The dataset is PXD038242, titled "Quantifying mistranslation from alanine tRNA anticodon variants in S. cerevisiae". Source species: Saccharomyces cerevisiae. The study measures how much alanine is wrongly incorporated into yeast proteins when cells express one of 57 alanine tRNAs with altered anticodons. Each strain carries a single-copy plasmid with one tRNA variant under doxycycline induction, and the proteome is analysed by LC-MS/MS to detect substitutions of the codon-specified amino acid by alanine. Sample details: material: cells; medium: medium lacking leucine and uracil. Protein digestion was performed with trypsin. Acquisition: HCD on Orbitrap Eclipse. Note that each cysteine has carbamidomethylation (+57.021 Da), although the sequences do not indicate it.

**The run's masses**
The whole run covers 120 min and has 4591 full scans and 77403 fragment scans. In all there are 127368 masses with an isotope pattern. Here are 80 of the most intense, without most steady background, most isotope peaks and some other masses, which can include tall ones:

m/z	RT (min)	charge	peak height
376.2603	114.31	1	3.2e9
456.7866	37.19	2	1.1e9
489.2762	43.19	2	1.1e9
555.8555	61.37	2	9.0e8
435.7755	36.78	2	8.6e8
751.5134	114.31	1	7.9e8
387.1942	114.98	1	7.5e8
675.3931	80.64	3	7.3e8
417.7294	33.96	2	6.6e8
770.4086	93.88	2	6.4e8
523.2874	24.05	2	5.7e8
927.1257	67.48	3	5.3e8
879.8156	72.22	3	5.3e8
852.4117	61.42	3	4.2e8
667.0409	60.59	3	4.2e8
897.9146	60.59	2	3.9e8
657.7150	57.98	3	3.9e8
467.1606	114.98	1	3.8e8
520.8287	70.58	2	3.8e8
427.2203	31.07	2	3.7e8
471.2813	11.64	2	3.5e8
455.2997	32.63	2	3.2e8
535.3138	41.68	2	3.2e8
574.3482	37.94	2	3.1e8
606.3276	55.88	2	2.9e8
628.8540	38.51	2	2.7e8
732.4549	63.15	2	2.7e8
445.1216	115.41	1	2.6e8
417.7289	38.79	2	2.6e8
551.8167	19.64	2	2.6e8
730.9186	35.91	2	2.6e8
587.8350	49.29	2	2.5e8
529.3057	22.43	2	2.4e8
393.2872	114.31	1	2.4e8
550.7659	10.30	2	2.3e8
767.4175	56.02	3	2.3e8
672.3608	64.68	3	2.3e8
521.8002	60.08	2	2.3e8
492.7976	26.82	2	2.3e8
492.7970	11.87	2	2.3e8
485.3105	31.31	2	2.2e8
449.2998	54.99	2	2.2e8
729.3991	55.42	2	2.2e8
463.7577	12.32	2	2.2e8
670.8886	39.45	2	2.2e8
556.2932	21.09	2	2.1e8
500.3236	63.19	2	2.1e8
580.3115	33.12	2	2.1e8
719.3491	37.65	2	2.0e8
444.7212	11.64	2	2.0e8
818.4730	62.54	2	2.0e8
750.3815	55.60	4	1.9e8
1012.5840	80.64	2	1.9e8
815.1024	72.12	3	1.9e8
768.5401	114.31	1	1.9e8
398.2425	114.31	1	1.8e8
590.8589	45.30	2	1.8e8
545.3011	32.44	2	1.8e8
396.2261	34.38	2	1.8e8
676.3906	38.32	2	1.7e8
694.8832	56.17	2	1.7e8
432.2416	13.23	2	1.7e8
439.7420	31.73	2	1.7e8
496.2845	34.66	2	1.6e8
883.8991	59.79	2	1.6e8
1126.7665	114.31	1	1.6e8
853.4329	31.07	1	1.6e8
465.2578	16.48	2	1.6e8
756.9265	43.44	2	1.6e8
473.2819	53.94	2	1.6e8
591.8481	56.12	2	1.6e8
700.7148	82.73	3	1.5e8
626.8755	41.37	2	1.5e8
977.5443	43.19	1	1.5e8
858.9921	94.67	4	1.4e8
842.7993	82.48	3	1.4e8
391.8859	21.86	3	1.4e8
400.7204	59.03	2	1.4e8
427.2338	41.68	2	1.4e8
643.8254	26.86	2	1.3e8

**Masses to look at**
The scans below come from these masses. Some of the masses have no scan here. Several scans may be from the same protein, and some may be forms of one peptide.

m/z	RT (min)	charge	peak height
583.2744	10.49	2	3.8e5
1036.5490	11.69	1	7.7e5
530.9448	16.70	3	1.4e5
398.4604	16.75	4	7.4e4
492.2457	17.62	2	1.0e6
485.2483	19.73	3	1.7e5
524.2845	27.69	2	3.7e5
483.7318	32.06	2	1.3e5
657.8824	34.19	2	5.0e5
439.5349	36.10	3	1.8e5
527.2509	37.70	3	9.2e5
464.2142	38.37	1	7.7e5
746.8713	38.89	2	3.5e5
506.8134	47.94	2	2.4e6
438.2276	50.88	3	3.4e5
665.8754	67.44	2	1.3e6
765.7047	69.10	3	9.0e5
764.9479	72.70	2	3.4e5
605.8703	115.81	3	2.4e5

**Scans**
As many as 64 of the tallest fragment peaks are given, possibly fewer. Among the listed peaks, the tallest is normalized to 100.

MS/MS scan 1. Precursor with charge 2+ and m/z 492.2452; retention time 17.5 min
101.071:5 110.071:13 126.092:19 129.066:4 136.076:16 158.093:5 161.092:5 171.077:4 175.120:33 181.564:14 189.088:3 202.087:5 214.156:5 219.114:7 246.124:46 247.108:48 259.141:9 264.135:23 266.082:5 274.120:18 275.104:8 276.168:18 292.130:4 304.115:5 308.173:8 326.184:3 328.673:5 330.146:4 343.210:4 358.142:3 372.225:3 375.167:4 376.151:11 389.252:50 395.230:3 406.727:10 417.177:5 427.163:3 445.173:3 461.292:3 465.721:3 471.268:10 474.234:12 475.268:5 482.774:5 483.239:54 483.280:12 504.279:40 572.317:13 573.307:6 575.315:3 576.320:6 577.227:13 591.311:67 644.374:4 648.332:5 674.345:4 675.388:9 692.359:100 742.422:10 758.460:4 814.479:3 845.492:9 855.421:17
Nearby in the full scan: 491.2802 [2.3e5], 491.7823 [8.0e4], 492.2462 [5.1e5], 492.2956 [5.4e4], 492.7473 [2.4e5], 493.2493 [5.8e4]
Proposed sequence: QYTSDITR, probability 99%
Protein: Uncharacterized peptidase YFR006W (YFR006W, P43590)
Peaks accounted for:
175.120: y1 +R
276.168: y2 +T
389.252: y3 +I
504.279: y4 +D
591.311: y5 +S
692.359: y6 +T
855.421: y7 +Y
292.130: b2 +QY
158.093: y1-NH3
259.141: y2-NH3
372.225: y3-NH3
573.307: y5-H2O
674.345: y6-H2O
274.120: b2-H2O
275.104: b2-NH3
375.167: b3-H2O
376.151: b3-NH3
577.227: b5-H2O
101.071: a1
264.135: a2
483.239: p-H2O++
161.092: internal-TS-CO
171.077: internal-TS-H2O
189.088: internal-TS
304.115: internal-TSD
136.076: immonium Y

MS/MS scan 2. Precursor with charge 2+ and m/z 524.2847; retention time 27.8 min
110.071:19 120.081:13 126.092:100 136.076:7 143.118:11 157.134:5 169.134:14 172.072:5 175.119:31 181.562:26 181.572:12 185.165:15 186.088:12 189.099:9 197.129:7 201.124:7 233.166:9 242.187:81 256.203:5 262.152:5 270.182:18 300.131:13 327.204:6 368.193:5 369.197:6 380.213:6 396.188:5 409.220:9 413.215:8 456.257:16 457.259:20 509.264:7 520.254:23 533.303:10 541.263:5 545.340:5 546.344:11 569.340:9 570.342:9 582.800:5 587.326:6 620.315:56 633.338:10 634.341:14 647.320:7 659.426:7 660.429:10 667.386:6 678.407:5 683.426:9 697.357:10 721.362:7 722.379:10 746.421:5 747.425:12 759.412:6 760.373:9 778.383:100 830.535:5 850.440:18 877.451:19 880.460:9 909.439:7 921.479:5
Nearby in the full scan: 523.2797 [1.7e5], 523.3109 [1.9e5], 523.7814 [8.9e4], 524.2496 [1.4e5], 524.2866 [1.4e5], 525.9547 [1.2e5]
Proposed sequence: K[Acetyl]VGTPGSFGR, probability 99%
Protein: Pre-mRNA-splicing factor SYF1 (SYF1, Q04048)
Peaks accounted for:
175.119: y1 +R
620.315: y6
721.362: y7 +T
778.383: y8 +G
877.451: y9 +V
270.182: b2 +K[Acetyl]V
327.204: b3 +G
760.373: y8-H2O
143.118: a1
242.187: a2
120.081: immonium F
126.092: immonium K(ac)-NH3

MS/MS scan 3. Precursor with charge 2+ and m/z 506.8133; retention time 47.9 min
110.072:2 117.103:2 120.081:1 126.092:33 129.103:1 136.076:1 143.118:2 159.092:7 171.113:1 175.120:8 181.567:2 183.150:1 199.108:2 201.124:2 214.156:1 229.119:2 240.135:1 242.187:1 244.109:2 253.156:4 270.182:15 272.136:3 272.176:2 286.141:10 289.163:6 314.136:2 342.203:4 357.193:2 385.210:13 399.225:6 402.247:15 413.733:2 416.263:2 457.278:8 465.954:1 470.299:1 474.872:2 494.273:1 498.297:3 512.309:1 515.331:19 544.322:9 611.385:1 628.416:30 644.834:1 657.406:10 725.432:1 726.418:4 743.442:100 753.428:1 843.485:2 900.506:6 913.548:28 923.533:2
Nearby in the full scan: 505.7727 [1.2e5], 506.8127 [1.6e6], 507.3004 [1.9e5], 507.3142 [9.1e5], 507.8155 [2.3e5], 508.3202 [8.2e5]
Proposed sequence: VK[Acetyl]DLLLNR, probability 99%
Protein: Uncharacterized peptidase YFR006W (YFR006W, P43590)
Peaks accounted for:
175.120: y1 +R
289.163: y2 +N
402.247: y3 +L
515.331: y4 +L
628.416: y5 +L
743.442: y6 +D
913.548: y7 +K[Acetyl]
457.278: y7++
270.182: b2 +VK[Acetyl]
385.210: b3 +D
498.297: b4 +L
272.136: y2-NH3
725.432: y6-H2O
726.418: y6-NH3
253.156: b2-NH3
242.187: a2
470.299: a4
201.124: internal-DL-CO
229.119: internal-DL
286.141: internal-K[Acetyl]D
342.203: internal-DLL
399.225: internal-K[Acetyl]DL
512.309: internal-K[Acetyl]DLL
126.092: immonium K(ac)-NH3
143.118: immonium K(ac)

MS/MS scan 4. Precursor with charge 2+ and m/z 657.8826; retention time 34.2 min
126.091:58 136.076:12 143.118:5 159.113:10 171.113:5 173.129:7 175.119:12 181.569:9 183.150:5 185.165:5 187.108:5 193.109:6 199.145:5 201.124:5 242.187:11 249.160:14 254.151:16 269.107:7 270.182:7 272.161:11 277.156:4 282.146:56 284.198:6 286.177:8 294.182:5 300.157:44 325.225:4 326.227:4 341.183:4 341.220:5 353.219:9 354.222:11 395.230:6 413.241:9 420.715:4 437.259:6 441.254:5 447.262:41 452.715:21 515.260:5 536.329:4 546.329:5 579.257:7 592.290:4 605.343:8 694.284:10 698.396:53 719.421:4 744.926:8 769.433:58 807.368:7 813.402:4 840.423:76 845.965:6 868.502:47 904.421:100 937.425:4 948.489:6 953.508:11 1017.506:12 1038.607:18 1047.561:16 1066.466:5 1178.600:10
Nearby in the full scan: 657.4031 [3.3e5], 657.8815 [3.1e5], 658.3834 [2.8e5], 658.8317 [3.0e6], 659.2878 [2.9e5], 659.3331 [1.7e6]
Proposed sequence: YLK[Acetyl]VAPQQK[Acetyl]R, probability 90%
Protein: Pre-mRNA-splicing factor SYF1 (SYF1, Q04048)
Peaks accounted for:
175.119: y1 +R
698.396: y5
769.433: y6 +A
868.502: y7 +V
1038.607: y8 +K[Acetyl]
277.156: b2 +YL
447.262: b3 +K[Acetyl]
546.329: b4 +V
953.508: b8-NH3
249.160: a2
341.220: internal-K[Acetyl]VA
126.091: immonium K(ac)-NH3
136.076: immonium Y
143.118: immonium K(ac)

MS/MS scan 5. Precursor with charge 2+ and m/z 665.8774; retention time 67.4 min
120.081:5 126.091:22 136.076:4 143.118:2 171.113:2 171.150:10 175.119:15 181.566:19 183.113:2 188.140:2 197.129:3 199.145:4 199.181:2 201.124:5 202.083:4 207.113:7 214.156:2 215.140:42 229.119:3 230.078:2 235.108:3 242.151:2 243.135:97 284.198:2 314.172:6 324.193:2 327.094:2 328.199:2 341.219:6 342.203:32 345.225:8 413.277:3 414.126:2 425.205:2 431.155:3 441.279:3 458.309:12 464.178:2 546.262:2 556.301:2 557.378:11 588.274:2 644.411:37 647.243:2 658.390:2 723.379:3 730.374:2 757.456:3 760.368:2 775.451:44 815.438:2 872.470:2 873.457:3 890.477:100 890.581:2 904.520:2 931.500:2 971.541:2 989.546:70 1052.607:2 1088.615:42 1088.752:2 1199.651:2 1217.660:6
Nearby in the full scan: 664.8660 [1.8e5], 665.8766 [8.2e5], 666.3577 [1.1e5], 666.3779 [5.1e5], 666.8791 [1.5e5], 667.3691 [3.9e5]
Proposed sequence: LEVVDMSVLK[Acetyl]R, probability 99%
Protein: Uncharacterized peptidase YFR006W (YFR006W, P43590)
Peaks accounted for:
175.119: y1 +R
345.225: y2 +K[Acetyl]
458.309: y3 +L
557.378: y4 +V
644.411: y5 +S
775.451: y6 +M
890.477: y7 +D
989.546: y8 +V
1088.615: y9 +V
1217.660: y10 +E
243.135: b2 +LE
342.203: b3 +V
556.301: b5 +VD
328.199: y2-NH3
872.470: y7-H2O
873.457: y7-NH3
971.541: y8-H2O
1199.651: y10-H2O
324.193: b3-H2O
215.140: a2
171.150: internal-VV-CO
199.145: internal-VV
201.124: internal-EV-CO
229.119: internal-EV
284.198: internal-LK[Acetyl]
314.172: internal-VVD
126.091: immonium K(ac)-NH3
143.118: immonium K(ac)

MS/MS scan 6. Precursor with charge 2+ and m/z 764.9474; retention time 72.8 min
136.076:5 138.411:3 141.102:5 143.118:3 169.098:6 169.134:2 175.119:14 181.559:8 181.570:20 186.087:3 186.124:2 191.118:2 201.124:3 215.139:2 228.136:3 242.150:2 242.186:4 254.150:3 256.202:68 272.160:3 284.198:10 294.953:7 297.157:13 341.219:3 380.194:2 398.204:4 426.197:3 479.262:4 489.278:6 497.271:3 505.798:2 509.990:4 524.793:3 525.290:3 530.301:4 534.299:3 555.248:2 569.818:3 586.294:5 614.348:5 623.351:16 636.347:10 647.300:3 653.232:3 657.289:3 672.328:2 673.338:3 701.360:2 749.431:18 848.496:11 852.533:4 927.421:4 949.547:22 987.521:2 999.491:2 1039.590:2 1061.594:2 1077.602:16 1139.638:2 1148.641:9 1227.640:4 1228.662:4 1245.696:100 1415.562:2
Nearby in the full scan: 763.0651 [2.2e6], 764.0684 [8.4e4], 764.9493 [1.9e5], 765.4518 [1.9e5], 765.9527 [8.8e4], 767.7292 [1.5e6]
Proposed sequence: K[Acetyl]IPAQTVLFNSLR, probability 99%
Protein: Pre-mRNA-splicing factor SYF1 (SYF1, Q04048)
Peaks accounted for:
175.119: y1 +R
489.278: y4 +NSL
636.347: y5 +F
749.431: y6 +L
848.496: y7 +V
949.547: y8 +T
1077.602: y9 +Q
1148.641: y10 +A
1245.696: y11 +P
623.351: y11++
284.198: b2 +K[Acetyl]I
530.301: y9-H2O++
1228.662: y11-NH3
614.348: y11-H2O++
143.118: a1
256.202: a2
141.102: internal-PA-CO
169.098: internal-PA
201.124: internal-TV
297.157: internal-PAQ
398.204: internal-PAQT
497.271: internal-PAQTV

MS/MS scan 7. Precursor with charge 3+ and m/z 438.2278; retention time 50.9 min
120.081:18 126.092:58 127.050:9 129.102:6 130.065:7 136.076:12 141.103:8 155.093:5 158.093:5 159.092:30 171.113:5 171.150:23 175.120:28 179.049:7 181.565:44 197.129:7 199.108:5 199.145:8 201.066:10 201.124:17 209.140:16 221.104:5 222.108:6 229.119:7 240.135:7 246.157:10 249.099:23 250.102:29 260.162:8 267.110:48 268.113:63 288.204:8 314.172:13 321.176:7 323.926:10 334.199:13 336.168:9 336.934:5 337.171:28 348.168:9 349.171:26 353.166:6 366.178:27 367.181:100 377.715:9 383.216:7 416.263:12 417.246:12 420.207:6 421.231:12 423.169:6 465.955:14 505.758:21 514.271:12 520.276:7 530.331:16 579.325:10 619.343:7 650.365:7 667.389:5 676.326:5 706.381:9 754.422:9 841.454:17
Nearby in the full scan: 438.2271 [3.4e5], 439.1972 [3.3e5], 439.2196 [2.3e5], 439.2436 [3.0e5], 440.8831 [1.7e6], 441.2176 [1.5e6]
Proposed sequence: GDIWSSHILER, probability 99%
Protein: Pre-mRNA-splicing factor SYF1 (SYF1, Q04048)
Peaks accounted for:
175.120: y1 +R
417.246: y3 +LE
530.331: y4 +I
667.389: y5 +H
334.199: y5++
754.422: y6 +S
377.715: y6++
841.454: y7 +S
421.231: y7++
514.271: y8++ +W
158.093: y1-NH3
650.365: y5-NH3
505.758: y8-NH3++
159.092: immonium W

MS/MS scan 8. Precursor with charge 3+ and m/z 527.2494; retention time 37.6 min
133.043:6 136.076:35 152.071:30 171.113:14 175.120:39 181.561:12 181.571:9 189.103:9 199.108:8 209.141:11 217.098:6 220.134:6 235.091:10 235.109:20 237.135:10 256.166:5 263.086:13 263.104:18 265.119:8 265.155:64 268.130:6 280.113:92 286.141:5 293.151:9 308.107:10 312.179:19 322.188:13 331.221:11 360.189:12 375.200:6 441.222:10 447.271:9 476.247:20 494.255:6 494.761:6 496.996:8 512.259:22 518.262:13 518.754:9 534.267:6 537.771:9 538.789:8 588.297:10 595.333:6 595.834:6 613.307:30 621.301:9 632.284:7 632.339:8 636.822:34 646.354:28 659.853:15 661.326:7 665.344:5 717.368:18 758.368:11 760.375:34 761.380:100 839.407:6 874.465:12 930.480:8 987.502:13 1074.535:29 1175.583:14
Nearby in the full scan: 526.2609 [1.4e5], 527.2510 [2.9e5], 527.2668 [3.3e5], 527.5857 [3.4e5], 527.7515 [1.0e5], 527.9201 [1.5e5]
Proposed sequence: CFPTSGK[Acetyl]FTAEHR, probability 99%
Protein: Uncharacterized peptidase YFR006W (YFR006W, P43590)
Peaks accounted for:
175.120: y1 +R
312.179: y2 +H
441.222: y3 +E
512.259: y4 +A
613.307: y5 +T
760.375: y6 +F
930.480: y7 +K[Acetyl]
987.502: y8 +G
494.255: y8++
1074.535: y9 +S
537.771: y9++
1175.583: y10 +T
588.297: y10++
636.822: y11++ +P
308.107: b2 +CF
133.043: a1
280.113: a2
268.130: internal-PTS-H2O
286.141: internal-PTS
494.761: y8++ isotope

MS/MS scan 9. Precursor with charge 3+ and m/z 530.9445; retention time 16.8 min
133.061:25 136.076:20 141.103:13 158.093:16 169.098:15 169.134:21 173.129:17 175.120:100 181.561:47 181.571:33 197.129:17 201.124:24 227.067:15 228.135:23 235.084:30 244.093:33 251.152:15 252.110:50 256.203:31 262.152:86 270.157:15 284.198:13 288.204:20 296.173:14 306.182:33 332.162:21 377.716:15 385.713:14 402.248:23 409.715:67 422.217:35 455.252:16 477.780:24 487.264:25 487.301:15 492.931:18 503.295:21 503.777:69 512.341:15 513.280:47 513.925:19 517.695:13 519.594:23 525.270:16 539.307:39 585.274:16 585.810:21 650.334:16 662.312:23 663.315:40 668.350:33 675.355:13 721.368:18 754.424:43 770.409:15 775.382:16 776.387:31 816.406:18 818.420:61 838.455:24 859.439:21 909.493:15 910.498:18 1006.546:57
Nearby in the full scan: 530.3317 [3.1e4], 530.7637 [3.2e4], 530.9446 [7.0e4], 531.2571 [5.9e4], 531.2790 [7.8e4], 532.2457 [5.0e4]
Proposed sequence: NHK[Acetyl]YPAK[Acetyl]EHNLR, probability 90%
Protein: Uncharacterized peptidase YFR006W (YFR006W, P43590)
Peaks accounted for:
175.120: y1 +R
288.204: y2 +L
402.248: y3 +N
539.307: y4 +H
270.157: y4++
668.350: y5 +E
838.455: y6 +K[Acetyl]
909.493: y7 +A
455.252: y7++
1006.546: y8 +P
503.777: y8++
492.931: y11+++ +HK[Acetyl]Y
252.110: b2 +NH
422.217: b3 +K[Acetyl]
585.274: b4 +Y
158.093: y1-NH3
650.334: y5-H2O
235.084: b2-NH3
525.270: p-NH3+++
332.162: internal-YPA
136.076: immonium Y

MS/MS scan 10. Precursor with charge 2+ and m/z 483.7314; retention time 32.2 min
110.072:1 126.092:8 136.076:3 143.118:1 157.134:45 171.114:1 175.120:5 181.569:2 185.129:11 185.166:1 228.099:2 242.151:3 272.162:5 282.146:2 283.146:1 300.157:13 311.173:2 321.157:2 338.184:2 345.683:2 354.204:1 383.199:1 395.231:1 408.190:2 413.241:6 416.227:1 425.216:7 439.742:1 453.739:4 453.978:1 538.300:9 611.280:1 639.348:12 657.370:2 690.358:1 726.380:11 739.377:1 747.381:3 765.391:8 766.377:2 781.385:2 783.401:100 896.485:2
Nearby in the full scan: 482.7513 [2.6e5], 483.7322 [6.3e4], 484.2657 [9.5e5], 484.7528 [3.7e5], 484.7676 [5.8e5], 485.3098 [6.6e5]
Proposed sequence: [Gln->pyro-Glu]-QYTSDITR, probability 60%
Protein: Uncharacterized peptidase YFR006W (YFR006W, P43590), if the peptide is right
Peaks accounted for:
175.120: y1 +R
136.076: immonium Y
Likely co-fragmented peptide: ALGSTLSYR, 2+, precursor 484.27. Ions: b2 185.129, b3 242.151, y2 338.184, y3 425.216, y4 538.300, y5 639.348, y6 726.380, y7 783.401, y8 896.485

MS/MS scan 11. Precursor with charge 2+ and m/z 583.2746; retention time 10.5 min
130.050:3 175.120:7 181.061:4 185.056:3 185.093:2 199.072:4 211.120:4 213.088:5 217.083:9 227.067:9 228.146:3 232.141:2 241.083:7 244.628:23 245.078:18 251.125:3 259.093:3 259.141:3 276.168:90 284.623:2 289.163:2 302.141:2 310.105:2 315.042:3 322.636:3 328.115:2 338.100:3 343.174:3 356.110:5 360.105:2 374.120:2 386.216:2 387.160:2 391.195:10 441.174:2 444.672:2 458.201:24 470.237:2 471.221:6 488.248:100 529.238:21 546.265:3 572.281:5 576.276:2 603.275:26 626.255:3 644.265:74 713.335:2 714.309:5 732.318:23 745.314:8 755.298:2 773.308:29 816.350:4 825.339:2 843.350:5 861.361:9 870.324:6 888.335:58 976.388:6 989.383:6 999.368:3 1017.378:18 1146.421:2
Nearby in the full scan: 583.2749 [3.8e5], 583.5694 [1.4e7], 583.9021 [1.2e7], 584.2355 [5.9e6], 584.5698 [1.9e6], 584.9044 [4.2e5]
Proposed sequence: no confident match
Several fragments fit a peptide of similar m/z: ARDDADEDEEDPDTR, 3+, precursor 583.57. Ions: y1 175.120, b2 228.146, y2 276.168, b3 343.174, y3 391.195, b4 458.201, y4 488.248, b5 529.238, y5 603.275, b6 644.265, y6 732.318, b7 773.308, y7 861.361, b8 888.335, y8 976.388, b9 1017.378, b10 1146.421

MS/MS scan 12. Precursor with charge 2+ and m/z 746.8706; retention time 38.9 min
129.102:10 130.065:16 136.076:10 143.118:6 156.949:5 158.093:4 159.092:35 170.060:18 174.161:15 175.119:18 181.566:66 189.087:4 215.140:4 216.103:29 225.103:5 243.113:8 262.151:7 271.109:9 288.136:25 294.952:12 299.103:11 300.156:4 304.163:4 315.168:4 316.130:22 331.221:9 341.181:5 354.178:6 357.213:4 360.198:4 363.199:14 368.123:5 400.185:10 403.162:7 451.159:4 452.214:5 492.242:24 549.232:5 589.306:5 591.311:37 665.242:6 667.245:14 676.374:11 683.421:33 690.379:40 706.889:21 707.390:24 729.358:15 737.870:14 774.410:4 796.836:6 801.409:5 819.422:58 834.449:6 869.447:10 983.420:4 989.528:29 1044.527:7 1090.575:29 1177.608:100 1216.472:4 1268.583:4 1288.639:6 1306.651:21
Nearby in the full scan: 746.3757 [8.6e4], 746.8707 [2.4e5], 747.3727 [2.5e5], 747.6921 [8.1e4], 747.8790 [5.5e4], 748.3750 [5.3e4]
Proposed sequence: WESTK[Acetyl]EVVETSR, probability 99%
Protein: Pre-mRNA-splicing factor SYF1 (SYF1, Q04048)
Peaks accounted for:
175.119: y1 +R
262.151: y2 +S
363.199: y3 +T
492.242: y4 +E
591.311: y5 +V
690.379: y6 +V
819.422: y7 +E
989.528: y8 +K[Acetyl]
1090.575: y9 +T
1177.608: y10 +S
589.306: y10++
1306.651: y11 +E
316.130: b2 +WE
403.162: b3 +S
158.093: y1-NH3
801.409: y7-H2O
1288.639: y11-H2O
288.136: a2
737.870: p-H2O++
189.087: internal-ST
300.156: internal-K[Acetyl]E
143.118: immonium K(ac)
159.092: immonium W

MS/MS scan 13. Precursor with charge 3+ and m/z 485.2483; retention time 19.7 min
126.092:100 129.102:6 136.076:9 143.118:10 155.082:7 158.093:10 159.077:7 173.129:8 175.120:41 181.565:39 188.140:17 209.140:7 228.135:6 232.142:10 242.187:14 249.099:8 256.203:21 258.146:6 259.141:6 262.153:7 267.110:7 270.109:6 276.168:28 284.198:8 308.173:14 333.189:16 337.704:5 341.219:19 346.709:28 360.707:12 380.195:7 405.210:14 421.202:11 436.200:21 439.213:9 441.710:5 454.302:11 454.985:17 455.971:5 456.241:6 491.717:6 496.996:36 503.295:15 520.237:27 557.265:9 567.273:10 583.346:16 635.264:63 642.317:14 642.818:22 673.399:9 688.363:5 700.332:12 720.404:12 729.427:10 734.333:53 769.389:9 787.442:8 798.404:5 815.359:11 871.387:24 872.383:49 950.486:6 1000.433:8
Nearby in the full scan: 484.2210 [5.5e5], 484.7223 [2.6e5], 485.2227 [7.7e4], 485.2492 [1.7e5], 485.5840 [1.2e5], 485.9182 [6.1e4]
Proposed sequence: K[Acetyl]K[Acetyl]IEHVDDETR, probability 90%
Protein: Peroxisomal membrane protein PEX13 (PEX13, P80667)
Peaks accounted for:
175.120: y1 +R
276.168: y2 +T
405.210: y3 +E
520.237: y4 +D
635.264: y5 +D
734.333: y6 +V
871.387: y7 +H
436.200: y7++
1000.433: y8 +E
557.265: y9++ +I
642.317: y10++ +K[Acetyl]
341.219: b2 +K[Acetyl]K[Acetyl]
454.302: b3 +I
583.346: b4 +E
720.404: b5 +H
360.707: b5++
158.093: y1-NH3
259.141: y2-NH3
491.717: y8-H2O++
143.118: a1
380.195: internal-IEH
126.092: immonium K(ac)-NH3

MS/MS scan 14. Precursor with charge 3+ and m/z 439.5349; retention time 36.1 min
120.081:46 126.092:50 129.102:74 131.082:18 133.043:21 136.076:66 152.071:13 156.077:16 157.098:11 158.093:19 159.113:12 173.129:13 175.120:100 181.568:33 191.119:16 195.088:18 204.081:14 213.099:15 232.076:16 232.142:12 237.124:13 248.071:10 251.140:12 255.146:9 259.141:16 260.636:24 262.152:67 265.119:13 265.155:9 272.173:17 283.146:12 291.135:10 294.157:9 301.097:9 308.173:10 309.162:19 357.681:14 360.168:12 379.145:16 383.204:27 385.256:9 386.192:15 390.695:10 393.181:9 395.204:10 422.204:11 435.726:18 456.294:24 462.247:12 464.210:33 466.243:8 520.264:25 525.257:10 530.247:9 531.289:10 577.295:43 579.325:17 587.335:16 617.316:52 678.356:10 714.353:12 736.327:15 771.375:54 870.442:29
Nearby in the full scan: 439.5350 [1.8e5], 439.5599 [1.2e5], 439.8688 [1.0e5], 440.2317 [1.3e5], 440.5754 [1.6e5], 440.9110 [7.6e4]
Proposed sequence: ASCAFYPHGLGH, probability 99%
Protein: Uncharacterized peptidase YFR006W (YFR006W, P43590)
Peaks accounted for:
156.077: y1 +H
213.099: y2 +G
383.204: y4 +GL
520.264: y5 +H
260.636: y5++
617.316: y6 +P
309.162: y6++
390.695: y7++ +Y
195.088: y2-H2O
308.173: y3-H2O
301.097: b3-H2O
131.082: a2
379.145: internal-CAF
462.247: internal-PHGLG
120.081: immonium F
133.043: immonium C(cam)
136.076: immonium Y

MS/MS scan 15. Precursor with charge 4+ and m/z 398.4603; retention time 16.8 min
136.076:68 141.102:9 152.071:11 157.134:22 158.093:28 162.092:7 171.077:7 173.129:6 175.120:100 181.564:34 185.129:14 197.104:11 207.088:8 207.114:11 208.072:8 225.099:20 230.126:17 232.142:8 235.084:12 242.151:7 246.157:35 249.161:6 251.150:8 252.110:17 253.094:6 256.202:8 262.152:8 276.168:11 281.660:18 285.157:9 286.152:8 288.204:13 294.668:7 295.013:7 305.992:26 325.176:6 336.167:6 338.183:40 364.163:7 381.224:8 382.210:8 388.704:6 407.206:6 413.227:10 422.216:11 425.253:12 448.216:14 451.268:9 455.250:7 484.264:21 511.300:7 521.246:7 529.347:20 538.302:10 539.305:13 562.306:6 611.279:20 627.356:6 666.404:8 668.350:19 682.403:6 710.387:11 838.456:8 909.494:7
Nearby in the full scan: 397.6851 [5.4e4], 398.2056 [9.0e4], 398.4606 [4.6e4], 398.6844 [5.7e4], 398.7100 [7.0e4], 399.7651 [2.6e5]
Same neutral mass as scan 9, at another charge and at about the same time. The peaks in common include that scan's b3, y1, y2, y4, y5, y6, y7 and y7++.
Proposed sequence: NHK[Acetyl]YPAK[Acetyl]EHNLR, probability 90%
Protein: Uncharacterized peptidase YFR006W (YFR006W, P43590)
Peaks accounted for:
175.120: y1 +R
288.204: y2 +L
539.305: y4 +HN
668.350: y5 +E
838.456: y6 +K[Acetyl]
909.494: y7 +A
455.250: y7++
252.110: b2 +NH
422.216: b3 +K[Acetyl]
158.093: y1-NH3
235.084: b2-NH3
136.076: immonium Y

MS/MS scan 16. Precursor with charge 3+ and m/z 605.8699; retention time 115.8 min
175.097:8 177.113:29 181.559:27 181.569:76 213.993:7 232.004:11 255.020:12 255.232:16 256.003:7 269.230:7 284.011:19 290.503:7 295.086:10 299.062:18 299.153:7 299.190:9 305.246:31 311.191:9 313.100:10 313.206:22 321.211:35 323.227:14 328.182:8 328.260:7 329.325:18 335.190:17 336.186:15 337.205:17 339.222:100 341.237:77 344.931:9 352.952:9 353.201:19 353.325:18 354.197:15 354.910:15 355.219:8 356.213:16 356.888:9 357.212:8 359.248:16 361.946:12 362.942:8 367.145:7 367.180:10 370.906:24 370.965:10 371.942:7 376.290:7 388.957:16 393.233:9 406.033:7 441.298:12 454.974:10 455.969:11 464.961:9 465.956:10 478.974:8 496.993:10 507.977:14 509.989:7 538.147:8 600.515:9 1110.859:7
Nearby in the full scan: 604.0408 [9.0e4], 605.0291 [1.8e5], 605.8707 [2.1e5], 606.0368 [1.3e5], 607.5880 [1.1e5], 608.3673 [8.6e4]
Proposed sequence: no peptide assigned

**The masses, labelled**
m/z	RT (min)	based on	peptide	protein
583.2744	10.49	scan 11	unlabelled	-
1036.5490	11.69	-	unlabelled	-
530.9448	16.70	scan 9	NHK[Acetyl]YPAK[Acetyl]EHNLR	YFR006W
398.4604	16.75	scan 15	NHK[Acetyl]YPAK[Acetyl]EHNLR	YFR006W
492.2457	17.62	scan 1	QYTSDITR	YFR006W
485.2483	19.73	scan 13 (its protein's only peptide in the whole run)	K[Acetyl]K[Acetyl]IEHVDDETR	PEX13 (rests on one peptide)
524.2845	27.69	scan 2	K[Acetyl]VGTPGSFGR	SYF1
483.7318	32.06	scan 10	[Gln->pyro-Glu]-QYTSDITR (uncertain)	YFR006W, if the peptide is right
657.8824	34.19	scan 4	YLK[Acetyl]VAPQQK[Acetyl]R	SYF1
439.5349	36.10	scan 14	ASCAFYPHGLGH	YFR006W
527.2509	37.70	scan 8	CFPTSGK[Acetyl]FTAEHR	YFR006W
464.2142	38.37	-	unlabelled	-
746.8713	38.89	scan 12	WESTK[Acetyl]EVVETSR	SYF1
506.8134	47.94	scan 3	VK[Acetyl]DLLLNR	YFR006W
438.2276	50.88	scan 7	GDIWSSHILER	SYF1
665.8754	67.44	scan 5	LEVVDMSVLK[Acetyl]R	YFR006W
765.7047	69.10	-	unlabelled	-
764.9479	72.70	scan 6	K[Acetyl]IPAQTVLFNSLR	SYF1
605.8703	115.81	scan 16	unlabelled	-

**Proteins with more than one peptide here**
- Scans 1, 3, 5, 8, 9, 14 and 15: 6 peptides of Uncharacterized peptidase YFR006W (YFR006W, P43590). These scans cover residues 69-88, 323-343, 401-412 and 473-483 of its 535 residues. Scan 10 may belong here too.
- Scans 2, 4, 6, 7 and 12: 5 peptides of Pre-mRNA-splicing factor SYF1 (SYF1, Q04048). These scans cover residues 81-92, 207-227, 439-448 and 531-543 of its 859 residues.